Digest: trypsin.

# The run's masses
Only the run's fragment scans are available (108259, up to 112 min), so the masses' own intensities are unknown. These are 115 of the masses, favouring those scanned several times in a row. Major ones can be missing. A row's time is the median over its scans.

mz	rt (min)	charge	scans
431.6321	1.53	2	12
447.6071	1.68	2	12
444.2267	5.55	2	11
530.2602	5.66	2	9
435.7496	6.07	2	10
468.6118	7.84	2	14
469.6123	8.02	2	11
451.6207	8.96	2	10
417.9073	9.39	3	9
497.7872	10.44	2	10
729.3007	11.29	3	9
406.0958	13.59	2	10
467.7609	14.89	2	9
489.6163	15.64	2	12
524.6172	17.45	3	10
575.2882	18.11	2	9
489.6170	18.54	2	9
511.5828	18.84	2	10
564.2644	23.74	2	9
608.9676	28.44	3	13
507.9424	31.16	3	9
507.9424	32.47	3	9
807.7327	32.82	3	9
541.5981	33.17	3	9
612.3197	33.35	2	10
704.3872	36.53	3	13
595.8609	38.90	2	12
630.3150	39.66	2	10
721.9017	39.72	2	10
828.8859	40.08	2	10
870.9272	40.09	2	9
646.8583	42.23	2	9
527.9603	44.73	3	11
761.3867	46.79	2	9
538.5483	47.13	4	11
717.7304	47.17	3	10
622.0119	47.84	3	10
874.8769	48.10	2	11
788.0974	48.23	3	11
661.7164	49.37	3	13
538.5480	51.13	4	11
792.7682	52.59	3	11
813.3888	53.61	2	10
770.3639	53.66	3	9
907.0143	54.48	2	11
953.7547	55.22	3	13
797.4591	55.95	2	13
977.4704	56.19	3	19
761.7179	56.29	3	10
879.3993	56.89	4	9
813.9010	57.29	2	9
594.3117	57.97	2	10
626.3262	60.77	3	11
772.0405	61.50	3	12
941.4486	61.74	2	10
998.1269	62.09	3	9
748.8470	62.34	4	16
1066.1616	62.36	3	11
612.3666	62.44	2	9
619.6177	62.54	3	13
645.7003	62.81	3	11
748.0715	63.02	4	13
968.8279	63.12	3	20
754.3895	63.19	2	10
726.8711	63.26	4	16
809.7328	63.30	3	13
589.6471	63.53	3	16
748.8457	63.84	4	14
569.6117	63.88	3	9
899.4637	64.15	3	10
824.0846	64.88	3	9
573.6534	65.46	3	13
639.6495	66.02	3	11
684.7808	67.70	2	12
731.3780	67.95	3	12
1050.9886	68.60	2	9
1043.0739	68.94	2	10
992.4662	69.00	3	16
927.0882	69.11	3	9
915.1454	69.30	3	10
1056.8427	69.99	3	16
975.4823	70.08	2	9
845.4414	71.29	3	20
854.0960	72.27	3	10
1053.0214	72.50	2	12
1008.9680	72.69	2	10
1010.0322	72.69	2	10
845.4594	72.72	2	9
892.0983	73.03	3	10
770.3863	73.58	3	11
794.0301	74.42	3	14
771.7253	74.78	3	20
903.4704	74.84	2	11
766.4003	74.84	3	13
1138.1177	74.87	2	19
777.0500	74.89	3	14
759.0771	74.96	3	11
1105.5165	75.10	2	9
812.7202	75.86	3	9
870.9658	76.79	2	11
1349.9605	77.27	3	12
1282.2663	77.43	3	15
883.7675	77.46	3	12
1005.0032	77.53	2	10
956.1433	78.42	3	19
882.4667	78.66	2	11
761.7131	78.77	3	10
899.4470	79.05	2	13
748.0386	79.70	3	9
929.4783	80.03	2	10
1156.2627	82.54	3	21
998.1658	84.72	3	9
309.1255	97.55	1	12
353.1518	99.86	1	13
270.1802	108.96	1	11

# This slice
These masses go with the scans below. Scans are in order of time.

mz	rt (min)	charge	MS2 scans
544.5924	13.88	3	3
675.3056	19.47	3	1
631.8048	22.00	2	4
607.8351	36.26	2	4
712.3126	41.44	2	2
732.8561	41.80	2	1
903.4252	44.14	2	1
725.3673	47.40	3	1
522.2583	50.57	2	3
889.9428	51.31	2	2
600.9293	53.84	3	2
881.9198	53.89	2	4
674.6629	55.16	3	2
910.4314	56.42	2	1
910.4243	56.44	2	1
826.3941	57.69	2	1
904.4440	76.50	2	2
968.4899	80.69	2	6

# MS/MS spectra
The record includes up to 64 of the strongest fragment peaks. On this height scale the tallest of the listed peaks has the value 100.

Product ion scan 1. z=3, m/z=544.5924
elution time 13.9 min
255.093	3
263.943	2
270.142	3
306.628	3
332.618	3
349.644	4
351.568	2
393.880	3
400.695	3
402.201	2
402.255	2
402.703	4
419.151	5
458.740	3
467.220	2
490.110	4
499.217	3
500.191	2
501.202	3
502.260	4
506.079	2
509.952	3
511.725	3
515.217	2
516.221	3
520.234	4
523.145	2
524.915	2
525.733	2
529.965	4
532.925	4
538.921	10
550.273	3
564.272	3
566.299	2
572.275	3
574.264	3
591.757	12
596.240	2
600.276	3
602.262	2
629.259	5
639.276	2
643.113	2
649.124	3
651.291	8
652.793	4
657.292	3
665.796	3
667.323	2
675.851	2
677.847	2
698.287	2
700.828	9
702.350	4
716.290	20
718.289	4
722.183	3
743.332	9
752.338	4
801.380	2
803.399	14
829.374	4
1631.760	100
Ranked matches:
* RDENNSITHDFVGK, probability 0.99
Peak labels:
- precursor, 1631.760
- b6, 716.290
- y7, 803.399
- b10++, 591.757
- precursor-NH3+++, 538.921
- b13++, 743.332
- b5, 629.259
- b7, 829.374
- y9++, 502.260
- y6, 702.350
- b6-H2O++, 349.644
- y8++, 458.740
- THDF internal, 501.202
- y10-H2O++, 550.273
- b4, 515.217
- y7++, 402.201
- b9-NH3++, 525.733
- b6-H2O, 698.287
- ITHD internal, 467.220
- a7, 801.380

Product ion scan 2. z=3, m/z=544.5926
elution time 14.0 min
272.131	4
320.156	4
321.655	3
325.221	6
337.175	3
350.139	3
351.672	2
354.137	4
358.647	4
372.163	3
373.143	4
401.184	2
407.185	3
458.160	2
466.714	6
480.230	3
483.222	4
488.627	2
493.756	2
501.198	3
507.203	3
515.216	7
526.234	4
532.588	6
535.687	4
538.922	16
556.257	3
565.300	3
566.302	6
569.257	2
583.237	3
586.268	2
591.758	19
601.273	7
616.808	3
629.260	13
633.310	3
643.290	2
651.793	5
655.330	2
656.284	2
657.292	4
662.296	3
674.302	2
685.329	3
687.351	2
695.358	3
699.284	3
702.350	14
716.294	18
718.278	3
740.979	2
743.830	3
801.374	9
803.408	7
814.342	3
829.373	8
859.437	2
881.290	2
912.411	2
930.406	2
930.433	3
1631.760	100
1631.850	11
Same precursor as scan 1 and at about the same time. The peaks in common include that scan's b4, b5, b6, b7, b10++, y6 and y7.
Ranked matches:
* RDENNSITHDFVGK, probability 0.99
Peak labels:
- precursor, 1631.760
- b10++, 591.758
- b6, 716.294
- precursor-NH3+++, 538.922
- y6, 702.350
- b5, 629.260
- b7, 829.373
- b4, 515.216
- y7, 803.408
- THD internal, 354.137
- b2, 272.131
- b6++, 358.647
- b10-NH3++, 583.237
- y5, 565.300
- b6-NH3++, 350.139
- y6-NH3, 685.329
- b8, 930.433
- b8-H2O, 912.411
- y9-NH3++, 493.756
- b11-H2O++, 656.284
- b3, 401.184

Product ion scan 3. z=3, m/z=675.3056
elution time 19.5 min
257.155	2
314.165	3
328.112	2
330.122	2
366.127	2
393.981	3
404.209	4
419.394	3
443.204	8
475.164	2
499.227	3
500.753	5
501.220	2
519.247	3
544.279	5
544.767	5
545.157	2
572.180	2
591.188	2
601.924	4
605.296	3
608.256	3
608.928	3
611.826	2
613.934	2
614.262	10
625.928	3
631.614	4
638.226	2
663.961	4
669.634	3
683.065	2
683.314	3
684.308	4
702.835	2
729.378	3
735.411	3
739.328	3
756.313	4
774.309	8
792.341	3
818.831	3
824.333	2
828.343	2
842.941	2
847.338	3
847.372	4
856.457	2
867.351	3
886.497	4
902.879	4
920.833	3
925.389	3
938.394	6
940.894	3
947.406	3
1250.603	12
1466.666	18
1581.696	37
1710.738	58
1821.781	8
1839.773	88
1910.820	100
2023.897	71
Ranked matches:
* IAEEDTDYSDRPLDEQK, probability 0.99
Peak labels:
- y16, 1910.820
- y15, 1839.773
- precursor, 2023.897
- y14, 1710.738
- y13, 1581.696
- y12, 1466.666
- y10, 1250.603
- y15-H2O, 1821.781
- b7, 774.309
- b4, 443.204
- y8++, 500.753
- y9++, 544.279
- y3, 404.209
- y14-NH3++, 847.372
- b7-H2O, 756.313
- y6, 729.378
- y4, 519.247
- precursor-NH3+++, 669.634
- b3, 314.165
- y11++, 683.314
- y16-NH3++, 947.406
- y15+++, 613.934
- EEDT internal, 475.164
- DYS internal, 366.127
- y4-H2O, 501.220

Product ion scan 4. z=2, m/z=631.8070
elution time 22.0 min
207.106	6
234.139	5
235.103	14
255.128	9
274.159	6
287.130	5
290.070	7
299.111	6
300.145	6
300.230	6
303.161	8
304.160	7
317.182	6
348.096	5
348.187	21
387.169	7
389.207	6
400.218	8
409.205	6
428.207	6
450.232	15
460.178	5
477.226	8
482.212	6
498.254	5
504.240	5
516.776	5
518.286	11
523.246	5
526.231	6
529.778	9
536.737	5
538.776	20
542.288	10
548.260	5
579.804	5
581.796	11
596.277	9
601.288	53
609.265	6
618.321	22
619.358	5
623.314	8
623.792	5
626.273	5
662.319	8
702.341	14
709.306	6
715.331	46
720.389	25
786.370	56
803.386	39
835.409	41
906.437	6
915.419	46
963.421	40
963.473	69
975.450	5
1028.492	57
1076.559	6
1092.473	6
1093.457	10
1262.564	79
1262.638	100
Ranked matches:
* GELGADTTLTER, probability 0.99
Peak labels:
- y9, 963.473
- y7, 835.409
- y6, 720.389
- y10++, 538.776
- y4, 518.286
- y10-H2O++, 529.778
- a5, 400.218
- y2, 304.160
- y7-H2O++, 409.205
- y8, 906.437
- y10, 1076.559
- b5, 428.207
- y2-NH3, 287.130
- b7-H2O, 626.273

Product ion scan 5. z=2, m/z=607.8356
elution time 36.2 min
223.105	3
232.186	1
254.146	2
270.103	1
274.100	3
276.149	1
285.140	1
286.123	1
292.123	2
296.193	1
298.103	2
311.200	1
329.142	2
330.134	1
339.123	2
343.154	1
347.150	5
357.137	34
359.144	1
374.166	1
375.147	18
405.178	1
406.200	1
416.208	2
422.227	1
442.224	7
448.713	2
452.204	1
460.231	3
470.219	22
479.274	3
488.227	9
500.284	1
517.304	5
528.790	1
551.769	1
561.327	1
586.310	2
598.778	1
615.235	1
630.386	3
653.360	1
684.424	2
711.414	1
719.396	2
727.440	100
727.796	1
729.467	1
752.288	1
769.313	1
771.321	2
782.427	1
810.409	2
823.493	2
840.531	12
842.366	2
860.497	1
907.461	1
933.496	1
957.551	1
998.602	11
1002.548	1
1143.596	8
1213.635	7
Ranked matches:
* SEGTIPLQTLR, probability 0.99
Peak labels:
- y6, 727.440
- b4-H2O, 357.137
- b5-H2O, 470.219
- b4, 375.147
- y7, 840.531
- y9, 998.602
- b5, 488.227
- a4, 347.150
- y4, 517.304
- y5, 630.386
- b3, 274.100
- y7-NH3, 823.493
- y4-NH3, 500.284

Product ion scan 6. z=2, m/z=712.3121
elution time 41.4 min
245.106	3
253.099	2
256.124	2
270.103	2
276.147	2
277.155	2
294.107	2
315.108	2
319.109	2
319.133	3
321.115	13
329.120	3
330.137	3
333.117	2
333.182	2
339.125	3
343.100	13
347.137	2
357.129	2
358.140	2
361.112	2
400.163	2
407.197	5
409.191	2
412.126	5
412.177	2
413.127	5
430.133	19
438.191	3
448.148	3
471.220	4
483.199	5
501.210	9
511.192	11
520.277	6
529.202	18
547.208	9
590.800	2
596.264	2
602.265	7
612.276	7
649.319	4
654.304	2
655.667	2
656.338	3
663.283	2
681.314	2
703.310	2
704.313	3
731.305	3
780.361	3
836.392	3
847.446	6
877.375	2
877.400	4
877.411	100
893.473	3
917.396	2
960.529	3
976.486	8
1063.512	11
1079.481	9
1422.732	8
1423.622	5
Ranked matches:
* EAC(cam)SVPMEIMEK, probability 0.99
Peak labels:
- y7, 877.411
- b4-H2O, 430.133
- b5-H2O, 529.202
- y9, 1063.512
- y8, 976.486
- y10++, 612.276
- PMEIM internal, 602.265
- y4, 520.277
- y3, 407.197
- precursor, 1423.622
- y5, 649.319
- y6, 780.361
- b4, 448.148
- PMEIME internal, 731.305
- precursor-H2O++, 703.310
- PME internal, 358.140
- b3, 361.112
- a3, 333.117
- C(cam)SV internal, 347.137

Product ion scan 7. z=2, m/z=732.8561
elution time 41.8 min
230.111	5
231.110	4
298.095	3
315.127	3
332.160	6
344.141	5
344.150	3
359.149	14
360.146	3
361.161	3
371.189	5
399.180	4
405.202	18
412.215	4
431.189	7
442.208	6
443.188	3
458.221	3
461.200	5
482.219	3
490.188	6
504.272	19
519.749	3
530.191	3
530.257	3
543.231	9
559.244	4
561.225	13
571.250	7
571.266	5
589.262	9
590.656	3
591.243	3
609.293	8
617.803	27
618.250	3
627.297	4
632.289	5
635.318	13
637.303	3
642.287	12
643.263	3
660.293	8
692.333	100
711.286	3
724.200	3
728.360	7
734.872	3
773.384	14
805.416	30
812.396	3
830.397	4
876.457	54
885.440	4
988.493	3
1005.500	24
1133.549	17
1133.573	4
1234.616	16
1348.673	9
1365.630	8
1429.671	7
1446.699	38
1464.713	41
Ranked matches:
* VMTQEALGMVETR, probability 0.99
Peak labels:
- y6, 692.333
- y8, 876.457
- precursor, 1464.713
- y7, 805.416
- y11++, 617.803
- y9, 1005.500
- y4, 504.272
- y3, 405.202
- y11, 1234.616
- b7, 773.384
- y5, 635.318
- b6-H2O, 642.287
- b5, 589.262
- y12, 1365.630
- b6, 660.293
- y11-NH3++, 609.293
- b5-H2O, 571.250
- b3, 332.160
- b4-H2O, 442.208
- TQ internal, 230.111
- EALG internal, 371.189
- MVET internal, 461.200
- y10, 1133.573
- b2, 231.110
- b8, 830.397
- b8-H2O, 812.396
- y9-NH3, 988.493
- b4-NH3, 443.188
- b6-NH3, 643.263

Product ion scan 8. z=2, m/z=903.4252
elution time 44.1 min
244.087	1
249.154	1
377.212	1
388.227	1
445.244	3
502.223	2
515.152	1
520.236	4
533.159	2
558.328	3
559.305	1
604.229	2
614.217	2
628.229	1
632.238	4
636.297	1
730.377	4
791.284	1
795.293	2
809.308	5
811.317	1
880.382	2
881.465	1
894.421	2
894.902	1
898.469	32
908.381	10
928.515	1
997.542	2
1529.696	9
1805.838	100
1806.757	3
Ranked matches: unassigned

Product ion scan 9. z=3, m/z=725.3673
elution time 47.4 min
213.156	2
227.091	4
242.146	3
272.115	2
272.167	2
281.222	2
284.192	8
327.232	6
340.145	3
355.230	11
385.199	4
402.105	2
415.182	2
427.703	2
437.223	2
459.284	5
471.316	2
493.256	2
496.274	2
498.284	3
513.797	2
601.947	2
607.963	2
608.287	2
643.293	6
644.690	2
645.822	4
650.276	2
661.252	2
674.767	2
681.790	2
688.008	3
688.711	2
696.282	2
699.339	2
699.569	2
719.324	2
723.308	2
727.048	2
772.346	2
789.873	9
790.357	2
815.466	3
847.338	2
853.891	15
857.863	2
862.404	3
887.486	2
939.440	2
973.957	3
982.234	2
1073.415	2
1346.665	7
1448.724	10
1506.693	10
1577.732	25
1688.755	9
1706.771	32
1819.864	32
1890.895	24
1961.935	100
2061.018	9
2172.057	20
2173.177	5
Ranked matches:
* LVAALEAC(cam)GC(cam)DKANEILAQK, probability 0.99
Peak labels:
- y18, 1961.935
- y16, 1819.864
- y15, 1706.771
- y14, 1577.732
- y17, 1890.895
- y15++, 853.891
- b4, 355.230
- y13, 1506.693
- y19, 2061.018
- y15-H2O, 1688.755
- b3, 284.192
- y12, 1346.665
- y4, 459.284
- y7, 815.466
- b2, 213.156

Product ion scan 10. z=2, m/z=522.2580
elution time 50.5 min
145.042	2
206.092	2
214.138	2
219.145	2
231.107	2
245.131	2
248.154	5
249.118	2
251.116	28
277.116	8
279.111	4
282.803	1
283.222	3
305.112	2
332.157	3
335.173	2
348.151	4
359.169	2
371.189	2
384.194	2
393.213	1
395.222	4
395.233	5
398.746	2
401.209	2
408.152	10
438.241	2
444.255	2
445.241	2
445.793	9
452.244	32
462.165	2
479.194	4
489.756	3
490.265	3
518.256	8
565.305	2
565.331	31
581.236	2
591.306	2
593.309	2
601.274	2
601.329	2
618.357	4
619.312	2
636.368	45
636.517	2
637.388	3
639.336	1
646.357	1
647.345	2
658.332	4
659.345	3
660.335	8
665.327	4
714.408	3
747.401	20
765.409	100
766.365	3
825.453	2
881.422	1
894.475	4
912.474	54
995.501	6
Ranked matches:
* MFEALGFTK, probability 0.99
Peak labels:
- y7, 765.409
- y8, 912.474
- y6, 636.368
- y4, 452.244
- y5, 565.331
- a2, 251.116
- y7-H2O, 747.401
- b3, 408.152
- FE internal, 277.116
- y3, 395.233
- b2, 279.111
- y6-H2O, 618.357
- FEA internal, 348.151
- b4, 479.194
- y8-H2O, 894.475
- EALG internal, 371.189

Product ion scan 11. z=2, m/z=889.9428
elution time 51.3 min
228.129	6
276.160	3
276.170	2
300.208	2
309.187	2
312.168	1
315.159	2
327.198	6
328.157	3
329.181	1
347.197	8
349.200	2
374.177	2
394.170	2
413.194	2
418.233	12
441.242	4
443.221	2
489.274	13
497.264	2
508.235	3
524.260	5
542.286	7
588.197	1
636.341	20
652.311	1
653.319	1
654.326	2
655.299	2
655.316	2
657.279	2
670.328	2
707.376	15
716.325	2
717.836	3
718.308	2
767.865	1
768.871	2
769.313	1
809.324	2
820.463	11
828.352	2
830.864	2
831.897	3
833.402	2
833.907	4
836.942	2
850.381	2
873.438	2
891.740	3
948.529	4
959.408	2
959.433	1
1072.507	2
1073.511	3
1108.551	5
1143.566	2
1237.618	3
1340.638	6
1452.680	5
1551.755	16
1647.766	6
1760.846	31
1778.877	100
Ranked matches:
* INVNTEC(cam)QLAFAAATR, probability 0.99
Peak labels:
- precursor, 1778.877
- y6, 636.341
- y14, 1551.755
- y7, 707.376
- y5, 489.274
- y4, 418.233
- y8, 820.463
- y3, 347.197
- b5, 542.286
- y15-H2O, 1647.766
- b2, 228.129
- b3, 327.198
- y10, 1108.551
- y13, 1452.680
- y15++ 13C, 833.907
- y9, 948.529
- b4, 441.242
- y13-H2O++, 717.836
- NVN internal, 328.157
- y11, 1237.618
- y15++, 833.402
- y2, 276.170
- b3-H2O, 309.187
- b9, 1072.507
- b10, 1143.566
- b6-H2O, 653.319
- y14-NH3++, 767.865
- b8, 959.433

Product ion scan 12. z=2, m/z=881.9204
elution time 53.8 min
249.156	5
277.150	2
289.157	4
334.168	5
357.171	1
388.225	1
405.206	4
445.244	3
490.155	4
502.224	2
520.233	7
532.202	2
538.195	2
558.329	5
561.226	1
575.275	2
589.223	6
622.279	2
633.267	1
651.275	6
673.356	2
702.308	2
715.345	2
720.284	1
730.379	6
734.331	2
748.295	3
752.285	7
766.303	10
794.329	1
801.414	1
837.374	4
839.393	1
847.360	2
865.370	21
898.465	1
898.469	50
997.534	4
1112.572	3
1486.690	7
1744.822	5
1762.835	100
Ranked matches:
* YIGADMDVPAGDIGVGGR, probability 0.99
Peak labels:
- precursor, 1762.835
- y10, 898.469
- b8, 865.370
- b7, 766.303
- b5, 520.233
- y16, 1486.690
- b6, 651.275
- y8, 730.379
- y6, 558.329
- a2, 249.156
- b3, 334.168
- y3, 289.157
- a8, 837.374
- b4, 405.206
- y11, 997.534
- y12, 1112.572
- y5, 445.244
- b7-H2O, 748.295
- y7, 673.356
- b8-H2O, 847.360
- b5-H2O, 502.224
- b2, 277.150
- y15++, 715.345
- IGAD internal, 357.171
- b6-H2O, 633.267
- y9, 801.414
- y4, 388.225

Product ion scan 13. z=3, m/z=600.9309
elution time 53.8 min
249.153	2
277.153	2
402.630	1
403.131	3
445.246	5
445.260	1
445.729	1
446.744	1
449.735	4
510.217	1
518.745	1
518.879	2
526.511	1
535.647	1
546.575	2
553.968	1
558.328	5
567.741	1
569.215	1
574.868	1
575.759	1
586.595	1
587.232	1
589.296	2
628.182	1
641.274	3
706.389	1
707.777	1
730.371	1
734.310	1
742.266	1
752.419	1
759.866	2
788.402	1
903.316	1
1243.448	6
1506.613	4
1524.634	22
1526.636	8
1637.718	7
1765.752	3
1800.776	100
Compared with scan 12, the neutral mass is about 37.94 Da heavier. The peaks in common include scan 12's b2, y5, y6 and y8. Moved by the same mass, divided by the ion's charge: that scan's b8 to 903.316, y15++ to 734.310, y16 to 1524.634.
Ranked matches:
* YIGADMDVPAGDIGVGGR + a calcium ion in place of two protons (+37.947 Da) (site open), probability 0.90
Peak labels:
- precursor, 1800.776
- y16, 1524.634
- y17, 1637.718
- b12, 1243.448
- y5, 445.246
- y6, 558.328
- y16-H2O, 1506.613
- y10++, 449.735
- y13++, 641.274
- b2, 277.153
- y17+++, 546.575
- a2, 249.153
- y12++, 575.759
- y8, 730.371
- b8, 903.316
- y15++, 734.310

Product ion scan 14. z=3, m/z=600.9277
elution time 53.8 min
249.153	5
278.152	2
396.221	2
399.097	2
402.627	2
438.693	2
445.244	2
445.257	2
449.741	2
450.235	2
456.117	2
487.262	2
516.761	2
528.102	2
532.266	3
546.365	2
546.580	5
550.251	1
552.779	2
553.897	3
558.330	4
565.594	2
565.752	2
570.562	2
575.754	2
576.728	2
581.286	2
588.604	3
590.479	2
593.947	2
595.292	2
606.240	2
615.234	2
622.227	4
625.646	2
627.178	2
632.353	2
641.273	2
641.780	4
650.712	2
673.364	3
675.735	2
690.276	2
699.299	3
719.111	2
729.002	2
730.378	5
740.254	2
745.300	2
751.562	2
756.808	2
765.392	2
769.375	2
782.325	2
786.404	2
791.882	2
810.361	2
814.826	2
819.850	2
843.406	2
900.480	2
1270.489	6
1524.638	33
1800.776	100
Ranked matches:
* YIGADMDVPAGDIGVGGR plus a calcium ion in place of two protons (+37.947 Da), site not determined, probability 0.40
Peak labels:
- precursor, 1800.776
- y16, 1524.638
- y17+++, 546.580
- y8, 730.378
- y6, 558.330
- y7, 673.364
- y12++, 575.754
- y5, 445.257
- y14-NH3++, 690.276
- y17-H2O++, 810.361
- y10++, 449.741
- y13++, 641.273

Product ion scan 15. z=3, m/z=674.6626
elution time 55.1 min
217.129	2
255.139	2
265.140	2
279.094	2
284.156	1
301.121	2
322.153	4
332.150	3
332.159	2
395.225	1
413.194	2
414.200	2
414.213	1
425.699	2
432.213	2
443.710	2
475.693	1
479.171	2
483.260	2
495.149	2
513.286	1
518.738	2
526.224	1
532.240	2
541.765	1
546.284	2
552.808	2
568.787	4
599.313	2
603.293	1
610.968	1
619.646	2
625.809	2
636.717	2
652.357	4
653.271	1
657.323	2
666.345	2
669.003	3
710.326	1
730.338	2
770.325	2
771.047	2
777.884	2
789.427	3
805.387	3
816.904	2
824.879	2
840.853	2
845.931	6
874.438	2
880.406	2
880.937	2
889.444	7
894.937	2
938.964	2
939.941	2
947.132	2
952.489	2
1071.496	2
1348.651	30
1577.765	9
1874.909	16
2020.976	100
Ranked matches:
* FPSLTEPNPSYHGISFTK, probability 0.99
Peak labels:
- y17, 1874.909
- y14, 1577.765
- y16++, 889.444
- y15++, 845.931
- y6, 652.357
- y10++, 568.787
- y7, 789.427
- b15-H2O++, 805.387
- precursor-NH3+++, 669.003
- b6-H2O, 657.323
- y8, 952.489
- y13-NH3++, 730.338
- b3, 332.159
- b5, 546.284
- y11++, 625.809
- y16-NH3++, 880.937
- a2, 217.129
- y3, 395.225

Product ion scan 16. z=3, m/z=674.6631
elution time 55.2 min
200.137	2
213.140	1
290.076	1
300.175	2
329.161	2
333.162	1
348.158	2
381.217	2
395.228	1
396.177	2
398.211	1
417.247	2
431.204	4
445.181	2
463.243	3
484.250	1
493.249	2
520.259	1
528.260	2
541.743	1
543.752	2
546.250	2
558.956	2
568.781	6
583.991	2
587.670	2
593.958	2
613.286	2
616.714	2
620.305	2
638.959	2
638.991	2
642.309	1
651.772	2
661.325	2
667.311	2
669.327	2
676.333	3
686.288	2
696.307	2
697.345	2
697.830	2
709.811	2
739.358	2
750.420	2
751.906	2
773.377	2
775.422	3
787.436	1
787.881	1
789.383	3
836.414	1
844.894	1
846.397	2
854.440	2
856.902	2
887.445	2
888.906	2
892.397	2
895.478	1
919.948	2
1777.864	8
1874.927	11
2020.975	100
The same precursor as scan 15 and at about the same time. The peaks in common include that scan's y3, y10++ and y17.
Ranked matches:
* FPSLTEPNPSYHGISFTK, probability 0.90
Peak labels:
- y17, 1874.927
- y16, 1777.864
- y10++, 568.781
- y14++, 789.383
- y3, 395.228
- y9++, 520.259

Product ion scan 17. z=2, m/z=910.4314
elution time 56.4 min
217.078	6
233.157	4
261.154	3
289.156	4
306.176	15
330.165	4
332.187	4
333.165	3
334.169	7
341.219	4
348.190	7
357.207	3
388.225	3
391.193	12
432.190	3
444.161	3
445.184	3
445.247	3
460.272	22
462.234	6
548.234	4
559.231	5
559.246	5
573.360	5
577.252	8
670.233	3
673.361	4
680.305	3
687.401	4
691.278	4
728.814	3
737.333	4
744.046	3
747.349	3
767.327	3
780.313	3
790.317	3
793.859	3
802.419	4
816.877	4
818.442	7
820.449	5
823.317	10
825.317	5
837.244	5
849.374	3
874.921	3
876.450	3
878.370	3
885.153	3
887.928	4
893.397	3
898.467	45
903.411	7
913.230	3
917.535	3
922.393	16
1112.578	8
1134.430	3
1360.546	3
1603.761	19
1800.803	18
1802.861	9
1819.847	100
Relative to scan 12, the neutral mass is about 57.02 Da heavier. The peaks in common include scan 12's y3, y4, y5, y7, y10 and y12. Shifted by that mass: scan 12's b2 to 334.169, b3 to 391.193, b4 to 462.234, b5 to 577.252, b7 to 823.317.
Ranked matches:
* (cam)-YIGADMDVPAGDIGVGGR, probability 0.75
Peak labels:
- precursor, 1819.847
- y10, 898.467
- b8, 922.393
- a2, 306.176
- b3, 391.193
- b7, 823.317
- b5, 577.252
- y12, 1112.578
- b2, 334.169
- b4, 462.234
- b5-H2O, 559.246
- y3, 289.156
- y7, 673.361
- y4, 388.225
- y5, 445.247

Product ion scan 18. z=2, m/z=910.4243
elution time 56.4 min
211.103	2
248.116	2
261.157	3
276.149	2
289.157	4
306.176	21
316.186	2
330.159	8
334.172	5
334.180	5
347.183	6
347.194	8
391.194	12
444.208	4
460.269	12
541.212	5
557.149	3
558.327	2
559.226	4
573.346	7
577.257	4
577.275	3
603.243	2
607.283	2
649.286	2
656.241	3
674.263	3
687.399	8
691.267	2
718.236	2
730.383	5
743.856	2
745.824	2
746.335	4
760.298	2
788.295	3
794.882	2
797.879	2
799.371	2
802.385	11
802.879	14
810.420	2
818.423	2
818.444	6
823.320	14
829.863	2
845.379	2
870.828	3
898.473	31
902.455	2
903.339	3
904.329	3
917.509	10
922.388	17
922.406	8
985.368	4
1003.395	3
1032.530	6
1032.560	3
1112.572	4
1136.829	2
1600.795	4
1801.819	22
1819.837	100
Against scan 12, this peptide measures about 57.01 Da heavier. Shared peaks include that scan's y3, y6, y8, y10 and y12. Shifted by that mass, divided by the ion's charge: that scan's b7 to 823.320, y15++ to 743.856 (y16++ here).
Ranked matches:
* (cam)-YIGADMDVPAGDIGVGGR, probability 0.75
Peak labels:
- y10, 898.473
- a2, 306.176
- b7, 823.320
- b3, 391.194
- b8, 922.406
- b2, 334.172
- y8, 730.383
- y3, 289.157
- y12, 1112.572
- b5, 577.257
- y16++, 743.856
- y6, 558.327

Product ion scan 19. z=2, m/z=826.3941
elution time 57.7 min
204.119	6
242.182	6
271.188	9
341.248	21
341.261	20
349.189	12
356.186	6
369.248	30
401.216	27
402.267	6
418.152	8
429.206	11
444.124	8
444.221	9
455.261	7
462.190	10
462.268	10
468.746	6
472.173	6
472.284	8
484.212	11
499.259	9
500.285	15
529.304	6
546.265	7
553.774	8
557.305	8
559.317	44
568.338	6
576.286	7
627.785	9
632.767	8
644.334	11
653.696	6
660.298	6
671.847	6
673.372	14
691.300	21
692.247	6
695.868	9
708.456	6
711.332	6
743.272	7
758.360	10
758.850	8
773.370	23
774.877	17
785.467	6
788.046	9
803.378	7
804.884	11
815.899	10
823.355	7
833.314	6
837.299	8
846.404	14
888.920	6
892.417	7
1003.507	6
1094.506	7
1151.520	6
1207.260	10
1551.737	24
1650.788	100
Ranked matches:
* VGIVMGSDSDLPVM(ox)SK with an M+1 precursor, probability 0.30
Peak labels:
- b4, 369.248
- y15, 1551.737
- b5, 500.285
- y6-NH3, 673.372
- b9, 846.404
- b7, 644.334
- b6, 557.305
- y10, 1094.506
- a3, 242.182
- y11, 1151.520

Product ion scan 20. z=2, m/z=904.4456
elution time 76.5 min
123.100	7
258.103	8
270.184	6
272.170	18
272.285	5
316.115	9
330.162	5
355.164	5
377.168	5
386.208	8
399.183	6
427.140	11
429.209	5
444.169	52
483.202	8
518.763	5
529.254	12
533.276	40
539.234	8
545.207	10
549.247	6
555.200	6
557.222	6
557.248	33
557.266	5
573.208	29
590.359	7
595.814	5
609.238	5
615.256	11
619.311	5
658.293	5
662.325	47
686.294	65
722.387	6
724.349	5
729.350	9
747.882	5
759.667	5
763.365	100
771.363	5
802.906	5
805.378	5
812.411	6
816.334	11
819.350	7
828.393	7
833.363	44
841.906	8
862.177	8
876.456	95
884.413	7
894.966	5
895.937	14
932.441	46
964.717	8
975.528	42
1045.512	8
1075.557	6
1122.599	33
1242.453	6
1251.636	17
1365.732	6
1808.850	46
Ranked matches:
* ADQEIEFVITEFNPR, probability 0.99
Peak labels:
- y6, 763.365
- y7, 876.456
- b6, 686.294
- b4, 444.169
- y5, 662.325
- b8, 932.441
- b7, 833.363
- y8, 975.528
- y4, 533.276
- b5, 557.248
- y9, 1122.599
- y2, 272.170
- y10, 1251.636
- precursor-NH3++, 895.937
- b4-NH3, 427.140
- b7-NH3, 816.334
- y3, 386.208
- b9, 1045.512
- b5-H2O, 539.234
- y13-NH3++, 802.906

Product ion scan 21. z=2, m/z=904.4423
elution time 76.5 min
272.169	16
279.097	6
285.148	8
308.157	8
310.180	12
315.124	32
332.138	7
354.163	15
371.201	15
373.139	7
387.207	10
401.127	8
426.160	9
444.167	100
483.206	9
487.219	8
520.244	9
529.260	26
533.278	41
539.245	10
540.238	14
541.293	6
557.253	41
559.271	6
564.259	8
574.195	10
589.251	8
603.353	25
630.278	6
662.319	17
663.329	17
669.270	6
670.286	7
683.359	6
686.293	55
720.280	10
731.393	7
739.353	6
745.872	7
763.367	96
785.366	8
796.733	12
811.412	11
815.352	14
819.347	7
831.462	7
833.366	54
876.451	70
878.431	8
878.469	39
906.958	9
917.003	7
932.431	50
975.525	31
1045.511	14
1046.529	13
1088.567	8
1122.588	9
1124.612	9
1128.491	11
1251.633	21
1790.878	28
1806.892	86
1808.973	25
The same precursor as scan 20 and at about the same time. Recurring here: scan 20's y2, y4, y5, y6, y7, y8, y9 and y10.
Ranked matches:
* ADQEIEFVITEFNPR, probability 0.99
Peak labels:
- b4, 444.167
- y6, 763.367
- y7, 876.451
- b6, 686.293
- b7, 833.366
- b8, 932.431
- b5, 557.253
- y4, 533.278
- b3, 315.124
- y8, 975.525
- a5, 529.260
- y10, 1251.633
- y5, 662.319
- y2, 272.169
- b7-H2O, 815.352
- b9, 1045.511
- y13++, 811.412
- b5-H2O, 539.245
- y9, 1122.588
- b4-H2O, 426.160
- b6-NH3, 669.270

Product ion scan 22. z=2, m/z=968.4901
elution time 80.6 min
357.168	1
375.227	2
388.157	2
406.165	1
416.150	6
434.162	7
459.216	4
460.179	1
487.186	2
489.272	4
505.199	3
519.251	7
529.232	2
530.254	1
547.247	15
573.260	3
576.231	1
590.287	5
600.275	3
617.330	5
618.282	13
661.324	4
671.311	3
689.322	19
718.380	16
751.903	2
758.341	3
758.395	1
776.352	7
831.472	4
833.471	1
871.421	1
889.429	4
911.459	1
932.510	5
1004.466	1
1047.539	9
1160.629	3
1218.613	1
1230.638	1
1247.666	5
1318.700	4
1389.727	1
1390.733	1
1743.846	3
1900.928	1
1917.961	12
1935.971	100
Ranked matches:
* GGFGDIAASLDTLTQNTVR, probability 0.99
Peak labels:
- precursor, 1935.971
- b8, 689.322
- y6, 718.380
- b6, 547.247
- b7, 618.282
- y9, 1047.539
- b5, 434.162
- b9, 776.352
- a6, 519.251
- b5-H2O, 416.150
- y8, 932.510
- a7, 590.287
- y5, 617.330
- y11, 1247.666
- y7, 831.472
- y4, 489.272
- a8, 661.324
- y12, 1318.700
- b10, 889.429
- b7-H2O, 600.275
- b9-H2O, 758.341
- y10, 1160.629
- b8-H2O, 671.311
- b18-H2O, 1743.846
- b6-H2O, 529.232
- y3, 375.227
- y14++, 751.903
- y13 13C, 1390.733
- b11, 1004.466
- b10-H2O, 871.421
- y11-NH3, 1230.638
- y17++, 911.459
- b13, 1218.613
- y13, 1389.727

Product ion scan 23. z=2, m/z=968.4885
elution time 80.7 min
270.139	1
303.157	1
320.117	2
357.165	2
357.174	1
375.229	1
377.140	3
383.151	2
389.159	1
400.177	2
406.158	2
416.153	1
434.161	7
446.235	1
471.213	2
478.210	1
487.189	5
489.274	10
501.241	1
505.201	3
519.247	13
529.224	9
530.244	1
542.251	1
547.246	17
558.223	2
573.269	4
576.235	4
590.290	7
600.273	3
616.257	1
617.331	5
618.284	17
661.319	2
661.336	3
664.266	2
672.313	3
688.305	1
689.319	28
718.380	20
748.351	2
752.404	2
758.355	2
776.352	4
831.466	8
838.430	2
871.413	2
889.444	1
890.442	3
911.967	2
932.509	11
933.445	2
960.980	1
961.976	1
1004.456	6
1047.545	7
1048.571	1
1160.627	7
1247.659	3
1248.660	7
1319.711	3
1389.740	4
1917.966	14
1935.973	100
The same precursor as scan 22 and at about the same time. The peaks in common include scan 22's y5, y6, y7, y8, y9, y10, y11 and y13.
Ranked matches:
* GGFGDIAASLDTLTQNTVR, probability 0.99
Peak labels:
- precursor, 1935.973
- b8, 689.319
- y6, 718.380
- b7, 618.284
- b6, 547.246
- y8, 932.509
- y4, 489.274
- y7, 831.466
- a7, 590.290
- y9, 1047.545
- y10, 1160.627
- b5, 434.161
- b11, 1004.456
- y5, 617.331
- b9, 776.352
- y13, 1389.740
- y11, 1247.659
- b7-H2O, 600.273
- GFGD internal, 377.140
- b10-H2O, 871.413
- b9-H2O, 758.355
- b5-H2O, 416.153
- b10, 889.444
- y3, 375.229
- GDIA internal, 357.174

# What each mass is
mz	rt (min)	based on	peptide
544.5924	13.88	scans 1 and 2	RDENNSITHDFVGK
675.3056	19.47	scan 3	IAEEDTDYSDRPLDEQK
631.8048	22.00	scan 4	GELGADTTLTER
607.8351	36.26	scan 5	SEGTIPLQTLR
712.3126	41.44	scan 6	EAC(cam)SVPMEIMEK
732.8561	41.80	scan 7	VMTQEALGMVETR
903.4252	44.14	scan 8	unknown
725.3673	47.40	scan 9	LVAALEAC(cam)GC(cam)DKANEILAQK
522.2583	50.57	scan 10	MFEALGFTK
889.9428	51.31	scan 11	INVNTEC(cam)QLAFAAATR
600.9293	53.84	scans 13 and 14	YIGADMDVPAGDIGVGGR, carrying a calcium ion in place of two protons (+37.947 Da) at an undetermined site
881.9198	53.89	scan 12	YIGADMDVPAGDIGVGGR
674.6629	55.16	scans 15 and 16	FPSLTEPNPSYHGISFTK
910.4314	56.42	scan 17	(cam)-YIGADMDVPAGDIGVGGR (uncertain)
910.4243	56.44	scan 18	(cam)-YIGADMDVPAGDIGVGGR (uncertain)
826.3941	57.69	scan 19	VGIVMGSDSDLPVM(ox)SK with an M+1 precursor (only a guess)
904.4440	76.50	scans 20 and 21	ADQEIEFVITEFNPR
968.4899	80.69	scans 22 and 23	GGFGDIAASLDTLTQNTVR